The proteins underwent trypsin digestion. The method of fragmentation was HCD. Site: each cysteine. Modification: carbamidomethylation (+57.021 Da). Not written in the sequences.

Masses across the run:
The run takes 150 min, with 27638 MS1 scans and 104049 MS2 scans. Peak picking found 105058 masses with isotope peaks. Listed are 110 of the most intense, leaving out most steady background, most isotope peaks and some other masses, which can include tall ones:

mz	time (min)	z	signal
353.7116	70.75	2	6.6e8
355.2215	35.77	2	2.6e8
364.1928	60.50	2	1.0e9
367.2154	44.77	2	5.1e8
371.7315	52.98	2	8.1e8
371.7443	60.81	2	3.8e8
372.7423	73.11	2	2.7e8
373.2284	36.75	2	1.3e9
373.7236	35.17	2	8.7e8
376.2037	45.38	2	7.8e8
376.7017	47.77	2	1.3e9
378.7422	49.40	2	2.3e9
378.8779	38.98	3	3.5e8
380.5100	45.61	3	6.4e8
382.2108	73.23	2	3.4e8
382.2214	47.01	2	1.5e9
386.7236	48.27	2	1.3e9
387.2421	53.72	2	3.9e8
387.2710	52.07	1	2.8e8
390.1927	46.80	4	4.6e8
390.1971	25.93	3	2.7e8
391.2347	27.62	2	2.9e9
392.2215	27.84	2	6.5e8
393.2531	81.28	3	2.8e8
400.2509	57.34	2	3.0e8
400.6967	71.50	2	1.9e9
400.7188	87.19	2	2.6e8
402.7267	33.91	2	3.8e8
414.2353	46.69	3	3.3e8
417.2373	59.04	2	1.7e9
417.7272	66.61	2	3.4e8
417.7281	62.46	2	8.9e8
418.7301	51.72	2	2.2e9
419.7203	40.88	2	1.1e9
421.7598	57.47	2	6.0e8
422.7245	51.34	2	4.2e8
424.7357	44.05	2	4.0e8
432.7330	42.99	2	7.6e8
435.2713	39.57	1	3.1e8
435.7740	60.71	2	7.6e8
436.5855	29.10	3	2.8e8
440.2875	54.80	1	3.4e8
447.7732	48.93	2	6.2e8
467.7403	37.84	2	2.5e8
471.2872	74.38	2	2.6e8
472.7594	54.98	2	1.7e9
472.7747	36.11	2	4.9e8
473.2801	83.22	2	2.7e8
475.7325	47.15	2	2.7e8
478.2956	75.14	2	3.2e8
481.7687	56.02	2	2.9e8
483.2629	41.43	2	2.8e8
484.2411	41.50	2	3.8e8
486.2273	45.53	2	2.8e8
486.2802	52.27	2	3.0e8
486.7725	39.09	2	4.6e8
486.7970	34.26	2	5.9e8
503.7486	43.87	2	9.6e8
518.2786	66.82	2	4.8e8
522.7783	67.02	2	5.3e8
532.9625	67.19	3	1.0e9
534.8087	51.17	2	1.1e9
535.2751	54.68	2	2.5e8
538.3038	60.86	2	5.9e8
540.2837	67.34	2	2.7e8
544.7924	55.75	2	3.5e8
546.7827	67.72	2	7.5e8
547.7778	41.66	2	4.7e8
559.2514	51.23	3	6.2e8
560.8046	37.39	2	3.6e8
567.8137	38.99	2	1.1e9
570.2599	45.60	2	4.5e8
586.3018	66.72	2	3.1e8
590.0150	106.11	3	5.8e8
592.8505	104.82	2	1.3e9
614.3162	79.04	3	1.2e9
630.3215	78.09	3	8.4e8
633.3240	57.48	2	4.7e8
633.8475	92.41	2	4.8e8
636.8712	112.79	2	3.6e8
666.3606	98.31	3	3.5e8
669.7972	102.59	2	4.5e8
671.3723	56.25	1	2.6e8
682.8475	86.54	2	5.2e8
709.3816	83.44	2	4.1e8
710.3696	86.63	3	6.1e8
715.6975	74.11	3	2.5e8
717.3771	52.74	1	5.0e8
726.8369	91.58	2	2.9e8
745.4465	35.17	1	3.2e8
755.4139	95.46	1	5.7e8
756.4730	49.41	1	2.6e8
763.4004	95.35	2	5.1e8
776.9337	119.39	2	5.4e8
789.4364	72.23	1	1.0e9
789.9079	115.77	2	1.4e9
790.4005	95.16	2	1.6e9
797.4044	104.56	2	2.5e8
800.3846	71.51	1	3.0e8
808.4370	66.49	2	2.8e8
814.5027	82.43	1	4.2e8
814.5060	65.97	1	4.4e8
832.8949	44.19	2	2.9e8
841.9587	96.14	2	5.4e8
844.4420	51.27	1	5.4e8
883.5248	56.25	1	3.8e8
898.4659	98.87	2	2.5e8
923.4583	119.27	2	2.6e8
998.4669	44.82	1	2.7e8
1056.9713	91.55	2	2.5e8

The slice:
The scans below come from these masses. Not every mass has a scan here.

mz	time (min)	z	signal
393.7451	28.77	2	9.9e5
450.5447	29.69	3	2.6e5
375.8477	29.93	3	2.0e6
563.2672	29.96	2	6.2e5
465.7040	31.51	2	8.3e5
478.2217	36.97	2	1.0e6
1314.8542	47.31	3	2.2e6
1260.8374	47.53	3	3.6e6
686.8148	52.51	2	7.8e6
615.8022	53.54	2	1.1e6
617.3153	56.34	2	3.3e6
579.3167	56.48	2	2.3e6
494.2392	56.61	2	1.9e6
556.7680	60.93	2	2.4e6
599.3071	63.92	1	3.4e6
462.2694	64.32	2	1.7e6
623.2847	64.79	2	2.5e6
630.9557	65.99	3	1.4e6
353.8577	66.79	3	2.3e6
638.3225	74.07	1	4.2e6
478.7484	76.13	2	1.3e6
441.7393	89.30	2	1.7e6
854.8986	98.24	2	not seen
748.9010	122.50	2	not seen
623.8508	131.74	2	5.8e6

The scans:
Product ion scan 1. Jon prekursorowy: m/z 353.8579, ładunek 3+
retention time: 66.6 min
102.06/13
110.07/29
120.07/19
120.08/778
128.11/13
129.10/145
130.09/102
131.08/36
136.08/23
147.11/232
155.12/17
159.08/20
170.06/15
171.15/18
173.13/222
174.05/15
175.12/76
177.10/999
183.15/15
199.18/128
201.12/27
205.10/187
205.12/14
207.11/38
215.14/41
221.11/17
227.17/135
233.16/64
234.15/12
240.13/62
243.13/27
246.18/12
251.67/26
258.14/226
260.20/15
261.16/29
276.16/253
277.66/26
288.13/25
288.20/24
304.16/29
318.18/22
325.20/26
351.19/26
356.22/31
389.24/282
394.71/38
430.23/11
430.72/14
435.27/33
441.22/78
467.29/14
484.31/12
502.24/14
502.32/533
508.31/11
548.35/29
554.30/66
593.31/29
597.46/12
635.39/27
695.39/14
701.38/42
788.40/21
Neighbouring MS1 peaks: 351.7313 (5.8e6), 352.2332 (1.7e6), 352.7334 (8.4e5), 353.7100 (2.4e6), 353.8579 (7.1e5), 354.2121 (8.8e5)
Leading candidate: SLASFLHER [95%]
Ions assigned: [(120.08, "F immonium"), (173.13, "a2"), (441.22, "y3"), (175.12, "y1"), (554.30, "y4"), (701.38, "y5"), (394.71, "y6++"), (110.07, "H immonium"), (304.16, "y2"), (201.12, "b2"), (277.66, "y4++"), (351.19, "y5++"), (788.40, "y6"), (221.11, "y3++"), (102.06, "E immonium"), (430.23, "y7++")]

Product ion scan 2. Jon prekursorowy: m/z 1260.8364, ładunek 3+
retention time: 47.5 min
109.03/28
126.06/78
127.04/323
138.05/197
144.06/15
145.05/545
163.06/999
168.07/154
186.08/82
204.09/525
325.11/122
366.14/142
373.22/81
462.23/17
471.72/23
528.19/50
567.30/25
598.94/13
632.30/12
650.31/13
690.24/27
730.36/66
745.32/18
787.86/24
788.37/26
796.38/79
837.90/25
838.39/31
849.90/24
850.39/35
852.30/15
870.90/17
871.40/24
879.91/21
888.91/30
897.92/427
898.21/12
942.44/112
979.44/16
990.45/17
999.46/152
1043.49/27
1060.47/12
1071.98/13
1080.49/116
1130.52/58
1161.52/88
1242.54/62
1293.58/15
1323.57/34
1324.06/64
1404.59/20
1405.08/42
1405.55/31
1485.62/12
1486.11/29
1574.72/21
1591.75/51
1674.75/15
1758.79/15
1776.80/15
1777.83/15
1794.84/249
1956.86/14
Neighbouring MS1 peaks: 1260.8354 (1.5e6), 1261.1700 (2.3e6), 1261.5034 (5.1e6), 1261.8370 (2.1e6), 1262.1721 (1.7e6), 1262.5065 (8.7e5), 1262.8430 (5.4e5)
Leading candidate: LAN(+2188.74)YSTPDYGHPTR [90%]
Ions assigned: [(204.09, "HexNAc oxonium"), (897.92, "Y1++"), (1794.84, "Y1"), (138.05, "HexNAc fragment oxonium"), (168.07, "HexNAc-2H2O oxonium"), (999.46, "Y2++"), (366.14, "HexHexNAc oxonium"), (1080.49, "Y3++"), (942.44, "y8"), (1161.52, "Y4++"), (186.08, "HexNAc-H2O oxonium"), (373.22, "y3"), (796.38, "Y0++"), (730.36, "y6"), (1242.54, "Y5++"), (1130.52, "y10"), (1591.75, "Y0"), (528.19, "Hex2HexNAc oxonium"), (1043.49, "y9"), (567.30, "y5"), (471.72, "y8++"), (462.23, "b4"), (144.06, "HexNAc fragment oxonium"), (1293.58, "y11"), (650.31, "b6"), (598.94, "Y1+++"), (632.30, "b6-H2O")]

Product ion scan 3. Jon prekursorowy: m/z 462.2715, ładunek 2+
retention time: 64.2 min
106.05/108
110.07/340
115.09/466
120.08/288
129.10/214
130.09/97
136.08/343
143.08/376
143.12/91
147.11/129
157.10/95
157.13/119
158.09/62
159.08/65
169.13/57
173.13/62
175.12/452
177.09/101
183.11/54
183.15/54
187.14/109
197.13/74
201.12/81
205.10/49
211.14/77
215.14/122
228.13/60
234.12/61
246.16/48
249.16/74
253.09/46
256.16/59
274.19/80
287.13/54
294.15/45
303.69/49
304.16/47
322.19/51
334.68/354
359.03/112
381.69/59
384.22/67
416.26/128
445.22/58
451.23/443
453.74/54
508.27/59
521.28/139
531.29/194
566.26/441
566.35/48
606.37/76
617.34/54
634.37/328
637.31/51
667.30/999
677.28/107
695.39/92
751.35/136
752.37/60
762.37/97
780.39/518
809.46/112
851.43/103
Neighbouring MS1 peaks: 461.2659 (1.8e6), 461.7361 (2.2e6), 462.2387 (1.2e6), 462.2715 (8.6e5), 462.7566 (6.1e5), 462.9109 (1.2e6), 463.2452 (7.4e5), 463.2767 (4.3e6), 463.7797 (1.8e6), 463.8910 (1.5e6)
Leading candidate: VGHINIIAS [80%]; or other [20%]
Ions assigned: [(110.07, "H immonium"), (634.37, "b6"), (129.10, "a2"), (521.28, "b5"), (106.05, "y1"), (177.09, "y2"), (157.10, "b2"), (606.37, "a6"), (159.08, "y2-H2O"), (617.34, "b6-NH3"), (294.15, "b3")]

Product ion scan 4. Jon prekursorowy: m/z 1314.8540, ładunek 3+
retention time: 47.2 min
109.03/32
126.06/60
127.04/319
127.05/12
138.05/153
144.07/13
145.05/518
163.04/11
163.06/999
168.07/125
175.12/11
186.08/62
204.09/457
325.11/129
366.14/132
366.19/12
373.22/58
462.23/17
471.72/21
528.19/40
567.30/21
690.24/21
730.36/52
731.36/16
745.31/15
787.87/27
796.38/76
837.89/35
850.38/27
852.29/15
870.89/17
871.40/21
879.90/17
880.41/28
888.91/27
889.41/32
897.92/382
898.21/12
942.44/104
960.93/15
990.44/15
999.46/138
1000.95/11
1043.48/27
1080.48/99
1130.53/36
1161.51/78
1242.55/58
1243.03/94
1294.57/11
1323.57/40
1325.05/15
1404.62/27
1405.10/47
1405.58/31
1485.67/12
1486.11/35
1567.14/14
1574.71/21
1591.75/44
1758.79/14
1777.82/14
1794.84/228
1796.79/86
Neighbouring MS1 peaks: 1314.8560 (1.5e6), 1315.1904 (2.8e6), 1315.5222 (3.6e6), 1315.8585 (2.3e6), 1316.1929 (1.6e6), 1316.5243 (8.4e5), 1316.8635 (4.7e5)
Leading candidate: LAN(+2350.79)YSTPDYGHPTR [90%]
Ions assigned: [(204.09, "HexNAc oxonium"), (897.92, "Y1++"), (1794.84, "Y1"), (138.05, "HexNAc fragment oxonium"), (999.46, "Y2++"), (366.14, "HexHexNAc oxonium"), (168.07, "HexNAc-2H2O oxonium"), (942.44, "y8"), (1080.48, "Y3++"), (1161.51, "Y4++"), (796.38, "Y0++"), (186.08, "HexNAc-H2O oxonium"), (1242.55, "Y5++"), (373.22, "y3"), (730.36, "y6"), (1591.75, "Y0"), (528.19, "Hex2HexNAc oxonium"), (1130.53, "y10"), (1043.48, "y9"), (471.72, "y8++"), (567.30, "y5"), (462.23, "b4"), (144.07, "HexNAc fragment oxonium"), (175.12, "y1")]

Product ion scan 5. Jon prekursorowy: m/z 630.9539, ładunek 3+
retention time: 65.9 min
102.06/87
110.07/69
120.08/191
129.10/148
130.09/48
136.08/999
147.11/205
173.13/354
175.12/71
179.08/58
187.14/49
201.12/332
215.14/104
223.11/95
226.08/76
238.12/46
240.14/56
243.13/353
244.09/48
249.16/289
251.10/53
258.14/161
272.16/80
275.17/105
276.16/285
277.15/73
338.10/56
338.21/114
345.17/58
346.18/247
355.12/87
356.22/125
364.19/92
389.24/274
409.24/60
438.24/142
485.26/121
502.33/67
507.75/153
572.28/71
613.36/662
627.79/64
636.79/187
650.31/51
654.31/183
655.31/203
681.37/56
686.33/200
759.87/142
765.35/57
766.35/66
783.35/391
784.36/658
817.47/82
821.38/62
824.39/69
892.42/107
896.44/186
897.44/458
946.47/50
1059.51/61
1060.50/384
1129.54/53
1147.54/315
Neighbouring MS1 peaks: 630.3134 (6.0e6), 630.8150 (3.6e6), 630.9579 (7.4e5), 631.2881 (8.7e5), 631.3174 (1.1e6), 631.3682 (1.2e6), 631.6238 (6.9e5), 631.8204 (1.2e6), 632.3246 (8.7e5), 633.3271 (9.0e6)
Leading candidate: ENEFVEEPLDDRNER [90%]
Ions assigned: [(686.33, "y11++"), (120.08, "F immonium"), (636.79, "y10++"), (507.75, "y8++"), (759.87, "y12++"), (355.12, "b3-H2O"), (102.06, "a1"), (226.08, "b2-H2O"), (572.28, "y9++"), (175.12, "y1"), (824.39, "y13++"), (627.79, "y10-H2O++"), (345.17, "y5++"), (244.09, "b2")]

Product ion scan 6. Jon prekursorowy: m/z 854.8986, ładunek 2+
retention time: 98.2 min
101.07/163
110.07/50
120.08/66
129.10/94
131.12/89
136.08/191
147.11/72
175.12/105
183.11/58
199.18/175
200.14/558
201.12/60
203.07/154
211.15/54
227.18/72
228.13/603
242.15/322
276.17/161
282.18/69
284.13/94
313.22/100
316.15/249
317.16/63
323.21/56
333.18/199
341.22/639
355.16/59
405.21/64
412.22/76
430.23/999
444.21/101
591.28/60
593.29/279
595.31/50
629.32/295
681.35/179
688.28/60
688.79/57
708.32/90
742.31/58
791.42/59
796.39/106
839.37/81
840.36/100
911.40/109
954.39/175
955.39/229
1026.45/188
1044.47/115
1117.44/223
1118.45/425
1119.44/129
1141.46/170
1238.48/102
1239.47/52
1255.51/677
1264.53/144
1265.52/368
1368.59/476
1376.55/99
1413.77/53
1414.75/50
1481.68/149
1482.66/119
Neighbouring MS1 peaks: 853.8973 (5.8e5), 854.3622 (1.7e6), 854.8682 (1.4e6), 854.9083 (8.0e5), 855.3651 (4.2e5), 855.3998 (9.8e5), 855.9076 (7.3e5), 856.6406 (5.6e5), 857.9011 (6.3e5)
Leading candidate: NLLINDDDDYLETR [90%]
Ions assigned: [(1255.51, "y10"), (341.22, "b3"), (228.13, "b2"), (200.14, "a2"), (1368.59, "y11"), (136.08, "Y immonium"), (1026.45, "y8"), (681.35, "y5"), (199.18, "int(LL-CO)"), (1141.46, "y9"), (276.17, "y2"), (1481.68, "y12"), (911.40, "y7"), (796.39, "y6"), (175.12, "y1"), (1238.48, "y10-NH3"), (313.22, "a3"), (227.18, "int(LL)"), (405.21, "y3"), (323.21, "b3-H2O")]

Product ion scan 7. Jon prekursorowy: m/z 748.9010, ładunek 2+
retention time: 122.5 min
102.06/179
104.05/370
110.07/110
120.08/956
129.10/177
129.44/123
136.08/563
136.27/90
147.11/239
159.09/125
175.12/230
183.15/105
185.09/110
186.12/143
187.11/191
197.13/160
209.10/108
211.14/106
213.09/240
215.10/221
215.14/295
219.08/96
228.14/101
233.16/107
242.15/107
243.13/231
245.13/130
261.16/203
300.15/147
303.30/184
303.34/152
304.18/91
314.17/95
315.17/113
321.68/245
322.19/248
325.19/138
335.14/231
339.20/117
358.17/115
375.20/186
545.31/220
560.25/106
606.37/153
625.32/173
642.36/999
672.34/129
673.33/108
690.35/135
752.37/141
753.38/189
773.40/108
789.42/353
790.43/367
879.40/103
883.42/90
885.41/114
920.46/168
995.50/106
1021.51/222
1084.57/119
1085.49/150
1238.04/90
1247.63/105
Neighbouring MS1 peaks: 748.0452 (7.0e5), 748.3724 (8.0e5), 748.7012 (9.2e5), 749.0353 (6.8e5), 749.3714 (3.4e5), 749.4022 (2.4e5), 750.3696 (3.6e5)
Leading candidate: no confident match

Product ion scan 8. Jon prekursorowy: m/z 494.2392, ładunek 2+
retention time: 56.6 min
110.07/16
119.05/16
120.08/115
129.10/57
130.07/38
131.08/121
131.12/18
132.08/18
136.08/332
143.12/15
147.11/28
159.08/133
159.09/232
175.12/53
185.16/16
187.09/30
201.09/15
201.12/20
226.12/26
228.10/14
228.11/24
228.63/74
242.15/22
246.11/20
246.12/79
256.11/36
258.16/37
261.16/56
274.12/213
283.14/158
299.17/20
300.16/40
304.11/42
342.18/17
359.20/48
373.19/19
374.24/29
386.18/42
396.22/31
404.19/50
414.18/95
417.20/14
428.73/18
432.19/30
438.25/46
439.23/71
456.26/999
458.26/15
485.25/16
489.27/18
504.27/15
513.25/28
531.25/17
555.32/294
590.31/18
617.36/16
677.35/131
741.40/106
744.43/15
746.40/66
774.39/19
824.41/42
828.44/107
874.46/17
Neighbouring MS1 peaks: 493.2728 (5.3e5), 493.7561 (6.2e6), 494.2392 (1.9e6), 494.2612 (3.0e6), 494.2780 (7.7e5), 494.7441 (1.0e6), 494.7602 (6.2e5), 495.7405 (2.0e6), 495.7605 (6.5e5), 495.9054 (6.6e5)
Leading candidate: YFSTDLNK [90%]
Ions assigned: [(136.08, "Y immonium"), (283.14, "a2"), (677.35, "y6"), (120.08, "F immonium"), (129.10, "y1-H2O"), (261.16, "y2"), (824.41, "y7"), (304.11, "int(STD)"), (374.24, "y3"), (147.11, "y1"), (590.31, "y5"), (489.27, "y4"), (417.20, "int(STDL)")]

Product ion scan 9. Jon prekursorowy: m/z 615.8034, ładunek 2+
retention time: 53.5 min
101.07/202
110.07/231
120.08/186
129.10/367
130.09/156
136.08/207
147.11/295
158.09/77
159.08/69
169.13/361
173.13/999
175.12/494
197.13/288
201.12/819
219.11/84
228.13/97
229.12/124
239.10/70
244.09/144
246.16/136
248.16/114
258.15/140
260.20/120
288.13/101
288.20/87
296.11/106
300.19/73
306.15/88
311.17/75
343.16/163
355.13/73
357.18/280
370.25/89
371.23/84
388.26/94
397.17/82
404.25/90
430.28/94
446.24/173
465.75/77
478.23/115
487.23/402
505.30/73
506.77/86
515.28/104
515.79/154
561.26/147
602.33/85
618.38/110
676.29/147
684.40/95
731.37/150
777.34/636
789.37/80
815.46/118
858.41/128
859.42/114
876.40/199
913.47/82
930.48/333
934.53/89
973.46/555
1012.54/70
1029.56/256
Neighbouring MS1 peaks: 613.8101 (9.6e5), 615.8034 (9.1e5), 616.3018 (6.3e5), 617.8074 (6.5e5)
Leading candidate: SGLPVTDDSPSR [99%]
Ions assigned: [(777.34, "y7"), (973.46, "y9"), (175.12, "y1"), (487.23, "y9++"), (876.40, "y8"), (446.24, "y4"), (561.26, "y5"), (676.29, "y6"), (258.15, "b3"), (478.23, "y9-H2O++"), (158.09, "y1-NH3")]

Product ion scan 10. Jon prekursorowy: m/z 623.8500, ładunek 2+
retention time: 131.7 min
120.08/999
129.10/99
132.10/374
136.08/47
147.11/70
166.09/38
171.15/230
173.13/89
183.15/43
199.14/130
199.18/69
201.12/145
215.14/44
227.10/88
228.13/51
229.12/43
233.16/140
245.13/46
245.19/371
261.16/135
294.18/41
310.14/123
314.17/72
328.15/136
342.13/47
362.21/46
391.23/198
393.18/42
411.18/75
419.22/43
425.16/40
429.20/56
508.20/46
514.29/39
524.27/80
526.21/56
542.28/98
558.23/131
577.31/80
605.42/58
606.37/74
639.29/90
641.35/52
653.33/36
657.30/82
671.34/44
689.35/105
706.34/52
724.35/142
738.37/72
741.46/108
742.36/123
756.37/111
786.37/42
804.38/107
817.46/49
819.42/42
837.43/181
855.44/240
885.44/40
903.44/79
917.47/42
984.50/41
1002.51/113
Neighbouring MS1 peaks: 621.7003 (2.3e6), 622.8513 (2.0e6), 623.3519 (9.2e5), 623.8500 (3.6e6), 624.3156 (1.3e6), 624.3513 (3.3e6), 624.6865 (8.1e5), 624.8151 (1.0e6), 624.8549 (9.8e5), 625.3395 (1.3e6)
Leading candidate: VVDPETTLFLI [99%]
Ions assigned: [(120.08, "F immonium"), (132.10, "y1"), (245.19, "y2"), (855.44, "b8"), (171.15, "a2"), (837.43, "b8-H2O"), (724.35, "b7-H2O"), (233.16, "int(LF-CO)"), (328.15, "int(PET)"), (261.16, "int(LF)"), (199.14, "b2"), (310.14, "int(PET-H2O)"), (742.36, "b7"), (1002.51, "b9"), (689.35, "int(PETTLF)"), (542.28, "int(PETTL)"), (227.10, "int(PE)"), (314.17, "b3"), (429.20, "int(PETT)"), (342.13, "int(DPE)"), (362.21, "int(TLF)"), (215.14, "int(TL)"), (984.50, "b9-H2O")]

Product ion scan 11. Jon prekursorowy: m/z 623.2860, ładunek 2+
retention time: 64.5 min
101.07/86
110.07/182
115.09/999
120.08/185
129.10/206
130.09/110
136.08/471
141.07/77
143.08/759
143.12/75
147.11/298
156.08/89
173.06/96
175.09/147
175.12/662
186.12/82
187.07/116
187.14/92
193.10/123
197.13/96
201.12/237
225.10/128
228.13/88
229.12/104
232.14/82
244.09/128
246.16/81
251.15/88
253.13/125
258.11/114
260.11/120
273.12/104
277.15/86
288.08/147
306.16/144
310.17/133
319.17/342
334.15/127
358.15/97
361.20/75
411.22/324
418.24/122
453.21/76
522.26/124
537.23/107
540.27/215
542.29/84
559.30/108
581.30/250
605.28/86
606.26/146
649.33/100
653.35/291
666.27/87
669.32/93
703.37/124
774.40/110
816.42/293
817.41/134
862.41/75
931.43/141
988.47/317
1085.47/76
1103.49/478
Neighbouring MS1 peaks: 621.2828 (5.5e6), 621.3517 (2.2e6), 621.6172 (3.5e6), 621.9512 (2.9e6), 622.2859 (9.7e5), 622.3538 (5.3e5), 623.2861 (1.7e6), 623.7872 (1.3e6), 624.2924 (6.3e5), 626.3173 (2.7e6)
Leading candidate: AADGDYLETYK [99%]
Ions assigned: [(115.09, "a2"), (143.08, "b2"), (1103.49, "y9"), (136.08, "Y immonium"), (411.22, "y3"), (988.47, "y8"), (147.11, "y1"), (816.42, "y6"), (653.35, "y5"), (540.27, "y4"), (129.10, "y1-H2O"), (288.08, "int(DGD)"), (310.17, "y2"), (244.09, "int(ADG)"), (522.26, "y4-H2O"), (187.07, "int(AD)"), (258.11, "b3"), (130.09, "y1-NH3"), (173.06, "int(DG)"), (277.15, "int(YL)")]

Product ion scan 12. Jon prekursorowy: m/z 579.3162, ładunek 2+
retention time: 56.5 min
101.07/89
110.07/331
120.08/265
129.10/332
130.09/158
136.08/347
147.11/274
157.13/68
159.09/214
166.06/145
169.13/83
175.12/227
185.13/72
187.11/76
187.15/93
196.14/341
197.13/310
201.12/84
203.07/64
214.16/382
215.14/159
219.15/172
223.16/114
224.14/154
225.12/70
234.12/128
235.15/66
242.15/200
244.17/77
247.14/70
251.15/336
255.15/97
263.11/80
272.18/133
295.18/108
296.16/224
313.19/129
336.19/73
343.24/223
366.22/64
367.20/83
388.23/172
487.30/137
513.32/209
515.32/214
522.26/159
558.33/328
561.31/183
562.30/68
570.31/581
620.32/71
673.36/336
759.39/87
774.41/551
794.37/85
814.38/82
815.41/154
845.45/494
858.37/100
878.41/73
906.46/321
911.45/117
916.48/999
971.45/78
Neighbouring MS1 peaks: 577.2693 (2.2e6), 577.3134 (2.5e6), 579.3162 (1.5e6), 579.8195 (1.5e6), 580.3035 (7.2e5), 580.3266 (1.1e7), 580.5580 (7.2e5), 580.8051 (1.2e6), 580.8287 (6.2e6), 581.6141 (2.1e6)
Leading candidate: QLAATDAVAAAR [99%]
Ions assigned: [(916.48, "y10"), (570.31, "parent-H2O++"), (774.41, "y8"), (845.45, "y9"), (214.16, "a2"), (673.36, "y7"), (558.33, "y6"), (175.12, "y1"), (296.16, "b3-NH3"), (242.15, "b2"), (388.23, "y4"), (224.14, "b2-H2O"), (487.30, "y5"), (313.19, "b3"), (295.18, "b3-H2O"), (101.07, "a1"), (367.20, "b4-NH3"), (185.13, "int(LA)"), (225.12, "b2-NH3"), (157.13, "int(LA-CO)"), (366.22, "b4-H2O")]

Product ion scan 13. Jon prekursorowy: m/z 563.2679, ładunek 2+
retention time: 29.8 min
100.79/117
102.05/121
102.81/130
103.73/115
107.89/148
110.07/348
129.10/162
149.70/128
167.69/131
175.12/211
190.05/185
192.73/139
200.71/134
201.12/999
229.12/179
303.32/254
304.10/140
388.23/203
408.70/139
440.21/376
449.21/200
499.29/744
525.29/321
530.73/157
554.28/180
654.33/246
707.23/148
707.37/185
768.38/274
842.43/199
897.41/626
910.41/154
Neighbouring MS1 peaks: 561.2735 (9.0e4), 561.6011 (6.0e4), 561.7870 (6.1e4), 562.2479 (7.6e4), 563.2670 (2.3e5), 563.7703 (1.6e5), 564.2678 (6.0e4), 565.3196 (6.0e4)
Leading candidate: DIENEHVNR [99%]
Ions assigned: [(201.12, "a2"), (897.41, "y7"), (440.21, "y7-H2O++"), (110.07, "H immonium"), (525.29, "y4"), (768.38, "y6"), (654.33, "y5"), (175.12, "y1"), (388.23, "y3"), (449.21, "y7++"), (229.12, "b2"), (102.05, "E immonium")]

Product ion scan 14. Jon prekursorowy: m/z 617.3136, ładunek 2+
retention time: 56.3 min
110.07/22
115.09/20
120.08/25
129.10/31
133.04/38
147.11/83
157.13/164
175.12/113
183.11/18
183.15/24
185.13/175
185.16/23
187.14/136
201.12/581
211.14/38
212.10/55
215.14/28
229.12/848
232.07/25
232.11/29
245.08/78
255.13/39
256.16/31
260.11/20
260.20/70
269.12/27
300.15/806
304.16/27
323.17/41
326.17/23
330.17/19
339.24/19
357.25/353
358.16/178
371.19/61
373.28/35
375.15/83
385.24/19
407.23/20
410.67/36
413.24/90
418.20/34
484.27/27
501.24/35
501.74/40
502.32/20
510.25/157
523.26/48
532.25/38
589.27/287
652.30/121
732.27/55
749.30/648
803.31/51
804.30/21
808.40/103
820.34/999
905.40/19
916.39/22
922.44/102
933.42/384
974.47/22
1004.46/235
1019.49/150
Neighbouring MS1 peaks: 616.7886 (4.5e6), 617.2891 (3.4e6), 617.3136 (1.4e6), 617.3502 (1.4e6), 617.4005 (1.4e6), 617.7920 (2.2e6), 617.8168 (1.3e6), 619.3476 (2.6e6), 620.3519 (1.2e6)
Leading candidate: TLPNGVEYQGR [85%]; or other [15%]
Ions assigned: [(510.25, "y9++"), (1019.49, "y9"), (187.14, "a2"), (652.30, "y5"), (175.12, "y1"), (808.40, "y7"), (922.44, "y8"), (523.26, "y4"), (501.74, "y9-NH3++"), (501.24, "y9-H2O++"), (215.14, "b2"), (905.40, "y8-NH3")]

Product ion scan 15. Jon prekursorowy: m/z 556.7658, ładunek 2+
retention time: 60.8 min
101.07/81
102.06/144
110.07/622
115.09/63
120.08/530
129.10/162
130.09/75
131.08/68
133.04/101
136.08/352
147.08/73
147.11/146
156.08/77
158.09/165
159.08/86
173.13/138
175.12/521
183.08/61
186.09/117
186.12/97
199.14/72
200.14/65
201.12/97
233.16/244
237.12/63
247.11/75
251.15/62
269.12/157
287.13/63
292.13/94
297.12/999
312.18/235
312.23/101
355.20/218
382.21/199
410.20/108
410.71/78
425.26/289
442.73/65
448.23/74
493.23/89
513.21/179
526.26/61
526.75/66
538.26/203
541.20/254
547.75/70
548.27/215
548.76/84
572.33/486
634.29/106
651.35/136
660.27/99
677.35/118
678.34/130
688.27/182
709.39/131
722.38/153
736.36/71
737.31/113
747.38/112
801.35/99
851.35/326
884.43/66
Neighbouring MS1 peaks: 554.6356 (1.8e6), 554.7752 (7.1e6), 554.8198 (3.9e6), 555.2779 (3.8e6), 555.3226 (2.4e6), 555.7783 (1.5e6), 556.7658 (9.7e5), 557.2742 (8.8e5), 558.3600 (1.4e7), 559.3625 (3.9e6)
Leading candidate: (-17.03)-QYEHFIHR [99%]
Ions assigned: [(110.07, "H immonium"), (120.08, "F immonium"), (175.12, "y1"), (572.33, "y4"), (136.08, "Y immonium"), (425.26, "y3"), (541.20, "b4"), (312.18, "y2"), (355.20, "y5++"), (688.27, "b5"), (513.21, "a4"), (158.09, "y1-NH3"), (102.06, "E immonium"), (709.39, "y5"), (801.35, "b6"), (660.27, "a5"), (101.07, "Q immonium"), (410.71, "y6-H2O++"), (247.11, "a2"), (547.75, "parent-H2O++"), (251.15, "int(IH)")]

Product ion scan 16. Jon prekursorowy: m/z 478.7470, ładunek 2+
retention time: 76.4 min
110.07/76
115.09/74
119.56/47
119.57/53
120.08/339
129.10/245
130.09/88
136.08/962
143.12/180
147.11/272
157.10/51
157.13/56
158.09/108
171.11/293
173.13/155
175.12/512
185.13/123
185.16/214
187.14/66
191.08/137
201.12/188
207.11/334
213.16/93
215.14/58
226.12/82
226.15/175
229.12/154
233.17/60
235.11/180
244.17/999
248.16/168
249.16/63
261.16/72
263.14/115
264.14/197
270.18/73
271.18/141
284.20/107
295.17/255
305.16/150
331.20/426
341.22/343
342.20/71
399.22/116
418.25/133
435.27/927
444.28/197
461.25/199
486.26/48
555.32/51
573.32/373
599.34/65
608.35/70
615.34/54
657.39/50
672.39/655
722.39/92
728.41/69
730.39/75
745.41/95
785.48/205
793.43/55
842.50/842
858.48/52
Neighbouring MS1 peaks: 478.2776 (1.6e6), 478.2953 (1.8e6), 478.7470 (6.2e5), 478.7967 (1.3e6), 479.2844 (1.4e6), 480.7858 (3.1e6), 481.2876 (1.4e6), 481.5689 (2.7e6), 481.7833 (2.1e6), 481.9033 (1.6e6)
Leading candidate: YASFFPPK [98%]
Ions assigned: [(244.17, "y2"), (136.08, "Y immonium"), (341.22, "y3"), (120.08, "F immonium"), (207.11, "a2"), (147.11, "y1"), (129.10, "y1-H2O"), (235.11, "b2"), (226.15, "y2-H2O"), (722.39, "y6"), (130.09, "y1-NH3"), (793.43, "y7")]

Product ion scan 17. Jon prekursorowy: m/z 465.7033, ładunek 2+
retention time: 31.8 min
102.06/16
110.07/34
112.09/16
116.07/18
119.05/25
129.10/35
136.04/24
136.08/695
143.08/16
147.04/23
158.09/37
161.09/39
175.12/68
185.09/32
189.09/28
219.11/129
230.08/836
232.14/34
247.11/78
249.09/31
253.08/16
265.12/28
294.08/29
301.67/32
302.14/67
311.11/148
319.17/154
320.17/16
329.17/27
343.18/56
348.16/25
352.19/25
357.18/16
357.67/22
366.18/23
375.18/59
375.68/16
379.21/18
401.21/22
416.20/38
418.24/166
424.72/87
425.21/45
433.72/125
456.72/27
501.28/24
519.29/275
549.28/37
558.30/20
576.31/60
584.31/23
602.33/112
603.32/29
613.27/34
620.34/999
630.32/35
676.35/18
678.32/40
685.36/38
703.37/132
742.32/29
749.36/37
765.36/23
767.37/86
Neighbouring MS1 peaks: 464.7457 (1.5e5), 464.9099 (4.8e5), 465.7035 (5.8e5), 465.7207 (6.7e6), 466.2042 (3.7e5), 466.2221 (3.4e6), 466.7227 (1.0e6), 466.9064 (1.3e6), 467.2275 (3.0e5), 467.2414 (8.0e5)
Leading candidate: TSESM(+15.99)GFR [90%]
Ions assigned: [(175.12, "y1"), (678.32, "y6-CH4SO"), (161.09, "a2"), (549.28, "y5-CH4SO"), (158.09, "y1-NH3"), (613.27, "y5"), (742.32, "y6"), (189.09, "b2"), (765.36, "y7-CH4SO"), (379.21, "y3"), (102.06, "E immonium"), (112.09, "R-NH3 immonium")]

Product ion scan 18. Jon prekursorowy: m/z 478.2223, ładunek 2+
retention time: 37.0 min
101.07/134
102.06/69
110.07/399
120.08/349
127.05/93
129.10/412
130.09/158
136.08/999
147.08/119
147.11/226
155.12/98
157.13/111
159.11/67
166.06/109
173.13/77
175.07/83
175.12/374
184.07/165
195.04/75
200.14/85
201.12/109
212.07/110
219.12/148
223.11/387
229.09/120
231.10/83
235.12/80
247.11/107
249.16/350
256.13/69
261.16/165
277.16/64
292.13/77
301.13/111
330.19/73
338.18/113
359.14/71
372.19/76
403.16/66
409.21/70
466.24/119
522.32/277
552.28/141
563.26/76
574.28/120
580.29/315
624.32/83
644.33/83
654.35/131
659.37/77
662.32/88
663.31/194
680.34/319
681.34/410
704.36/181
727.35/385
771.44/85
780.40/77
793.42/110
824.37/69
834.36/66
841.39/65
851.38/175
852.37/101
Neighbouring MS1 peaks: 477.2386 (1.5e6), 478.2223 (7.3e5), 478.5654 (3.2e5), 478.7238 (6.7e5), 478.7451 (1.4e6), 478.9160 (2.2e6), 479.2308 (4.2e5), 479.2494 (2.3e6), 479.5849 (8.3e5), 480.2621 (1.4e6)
Leading candidate: NNFNQYR [99%]
Ions assigned: [(136.08, "Y immonium"), (727.35, "y5"), (175.12, "y1"), (120.08, "F immonium"), (580.29, "y4"), (101.07, "Q immonium"), (229.09, "b2"), (466.24, "y3"), (338.18, "y2"), (212.07, "b2-NH3"), (563.26, "y4-NH3"), (359.14, "b3-NH3"), (824.37, "y6-NH3"), (841.39, "y6")]

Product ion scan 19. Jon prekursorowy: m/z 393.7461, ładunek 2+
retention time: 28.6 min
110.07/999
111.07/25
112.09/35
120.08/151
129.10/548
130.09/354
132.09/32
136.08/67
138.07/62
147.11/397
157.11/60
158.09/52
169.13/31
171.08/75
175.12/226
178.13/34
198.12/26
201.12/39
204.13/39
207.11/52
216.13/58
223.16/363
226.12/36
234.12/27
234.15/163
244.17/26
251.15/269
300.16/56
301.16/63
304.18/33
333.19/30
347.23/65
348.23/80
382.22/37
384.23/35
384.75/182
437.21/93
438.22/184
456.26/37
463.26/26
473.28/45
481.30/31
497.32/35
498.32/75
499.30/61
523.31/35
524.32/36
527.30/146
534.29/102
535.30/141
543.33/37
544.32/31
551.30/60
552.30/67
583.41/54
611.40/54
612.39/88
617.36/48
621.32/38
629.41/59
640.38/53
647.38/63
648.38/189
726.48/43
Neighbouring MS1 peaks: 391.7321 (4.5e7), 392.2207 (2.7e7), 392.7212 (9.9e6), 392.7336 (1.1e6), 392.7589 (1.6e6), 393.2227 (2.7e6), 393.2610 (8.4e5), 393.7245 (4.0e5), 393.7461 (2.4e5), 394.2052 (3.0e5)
Leading candidate: not identified

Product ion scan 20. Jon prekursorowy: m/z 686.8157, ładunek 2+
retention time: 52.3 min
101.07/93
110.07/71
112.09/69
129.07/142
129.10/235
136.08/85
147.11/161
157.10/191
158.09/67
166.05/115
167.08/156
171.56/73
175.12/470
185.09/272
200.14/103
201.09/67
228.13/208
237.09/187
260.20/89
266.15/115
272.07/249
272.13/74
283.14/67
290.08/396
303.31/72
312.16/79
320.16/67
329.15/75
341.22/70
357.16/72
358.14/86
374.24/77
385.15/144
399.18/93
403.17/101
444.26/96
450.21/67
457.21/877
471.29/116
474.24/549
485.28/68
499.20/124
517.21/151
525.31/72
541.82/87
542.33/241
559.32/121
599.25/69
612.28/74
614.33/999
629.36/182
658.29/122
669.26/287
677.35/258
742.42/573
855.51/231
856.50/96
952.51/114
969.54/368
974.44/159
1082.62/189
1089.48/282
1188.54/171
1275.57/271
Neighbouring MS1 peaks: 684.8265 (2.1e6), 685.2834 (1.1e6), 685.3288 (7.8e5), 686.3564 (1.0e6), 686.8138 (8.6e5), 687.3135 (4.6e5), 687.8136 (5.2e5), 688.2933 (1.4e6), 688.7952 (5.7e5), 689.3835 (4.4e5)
Leading candidate: PSVDDDDSPANIK [99%]
Ions assigned: [(1089.48, "y10"), (185.09, "b2"), (1275.57, "y12"), (542.33, "y5"), (129.10, "y1-H2O"), (157.10, "a2"), (629.36, "y6"), (1188.54, "y11"), (147.11, "y1"), (974.44, "y9"), (167.08, "b2-H2O"), (266.15, "b3-H2O"), (399.18, "b4"), (260.20, "y2"), (374.24, "y3"), (525.31, "y5-NH3"), (283.14, "int(PAN)")]

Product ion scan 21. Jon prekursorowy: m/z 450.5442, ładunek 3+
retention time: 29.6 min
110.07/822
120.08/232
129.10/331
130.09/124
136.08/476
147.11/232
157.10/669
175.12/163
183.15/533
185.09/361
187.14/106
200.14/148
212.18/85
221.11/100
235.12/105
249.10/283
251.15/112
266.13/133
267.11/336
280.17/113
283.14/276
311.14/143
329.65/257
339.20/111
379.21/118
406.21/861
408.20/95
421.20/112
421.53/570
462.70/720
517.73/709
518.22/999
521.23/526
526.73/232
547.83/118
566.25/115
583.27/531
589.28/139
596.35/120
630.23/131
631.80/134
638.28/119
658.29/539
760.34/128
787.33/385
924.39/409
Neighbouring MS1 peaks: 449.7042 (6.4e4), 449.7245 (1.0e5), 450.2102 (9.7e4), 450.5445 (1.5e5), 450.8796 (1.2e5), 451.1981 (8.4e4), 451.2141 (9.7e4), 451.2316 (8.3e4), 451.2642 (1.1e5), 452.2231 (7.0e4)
Leading candidate: SPIQHEHDSGSR [99%]
Ions assigned: [(518.22, "y9-NH3++"), (406.21, "y4"), (110.07, "H immonium"), (462.70, "y8++"), (517.73, "y9-H2O++"), (157.10, "a2"), (421.53, "y11+++"), (658.29, "y6"), (583.27, "y10++"), (521.23, "y5"), (924.39, "y8"), (787.33, "y7"), (185.09, "b2"), (267.11, "int(HE)"), (249.10, "int(HE-H2O)"), (329.65, "y6++"), (526.73, "y9++"), (175.12, "y1"), (631.80, "y11++"), (266.13, "int(QH)"), (379.21, "int(IQH)"), (280.17, "b3-H2O"), (339.20, "int(PIQ)")]

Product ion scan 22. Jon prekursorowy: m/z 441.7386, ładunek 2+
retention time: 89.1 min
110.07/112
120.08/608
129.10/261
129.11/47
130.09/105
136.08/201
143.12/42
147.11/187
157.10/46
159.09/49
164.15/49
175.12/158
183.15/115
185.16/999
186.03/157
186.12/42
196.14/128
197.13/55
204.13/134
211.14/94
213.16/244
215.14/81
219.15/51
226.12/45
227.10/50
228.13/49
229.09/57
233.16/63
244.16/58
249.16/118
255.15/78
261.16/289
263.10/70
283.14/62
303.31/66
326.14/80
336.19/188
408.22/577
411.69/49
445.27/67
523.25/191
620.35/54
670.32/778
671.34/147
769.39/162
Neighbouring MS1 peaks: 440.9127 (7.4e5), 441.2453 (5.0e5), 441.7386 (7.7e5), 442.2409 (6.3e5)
Leading candidate: LVFDFGGK [99%]
Ions assigned: [(185.16, "a2"), (670.32, "y6"), (120.08, "F immonium"), (408.22, "y4"), (261.16, "y3"), (129.10, "y1-H2O"), (213.16, "b2"), (523.25, "y5"), (147.11, "y1"), (769.39, "y7"), (204.13, "y2"), (130.09, "y1-NH3"), (263.10, "int(FD)"), (186.12, "y2-H2O")]

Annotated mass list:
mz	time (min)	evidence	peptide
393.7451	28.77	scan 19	unlabelled
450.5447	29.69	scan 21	SPIQHEHDSGSR
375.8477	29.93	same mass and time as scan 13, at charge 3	DIENEHVNR
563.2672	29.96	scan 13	DIENEHVNR
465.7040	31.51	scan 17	TSESM(+15.99)GFR
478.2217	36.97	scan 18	NNFNQYR
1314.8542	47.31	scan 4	LAN(+2350.79)YSTPDYGHPTR
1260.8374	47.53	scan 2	LAN(+2188.74)YSTPDYGHPTR
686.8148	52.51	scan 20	PSVDDDDSPANIK
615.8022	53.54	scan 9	SGLPVTDDSPSR
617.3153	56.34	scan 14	TLPNGVEYQGR
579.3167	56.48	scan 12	QLAATDAVAAAR
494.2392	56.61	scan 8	YFSTDLNK
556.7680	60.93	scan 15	(-17.03)-QYEHFIHR
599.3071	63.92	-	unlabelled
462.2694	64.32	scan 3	VGHINIIAS (uncertain)
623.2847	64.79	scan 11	AADGDYLETYK
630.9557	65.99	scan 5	ENEFVEEPLDDRNER
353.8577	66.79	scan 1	SLASFLHER
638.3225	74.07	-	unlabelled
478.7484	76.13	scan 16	YASFFPPK
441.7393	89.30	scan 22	LVFDFGGK
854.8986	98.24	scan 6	NLLINDDDDYLETR
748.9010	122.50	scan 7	unlabelled
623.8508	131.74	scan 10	VVDPETTLFLI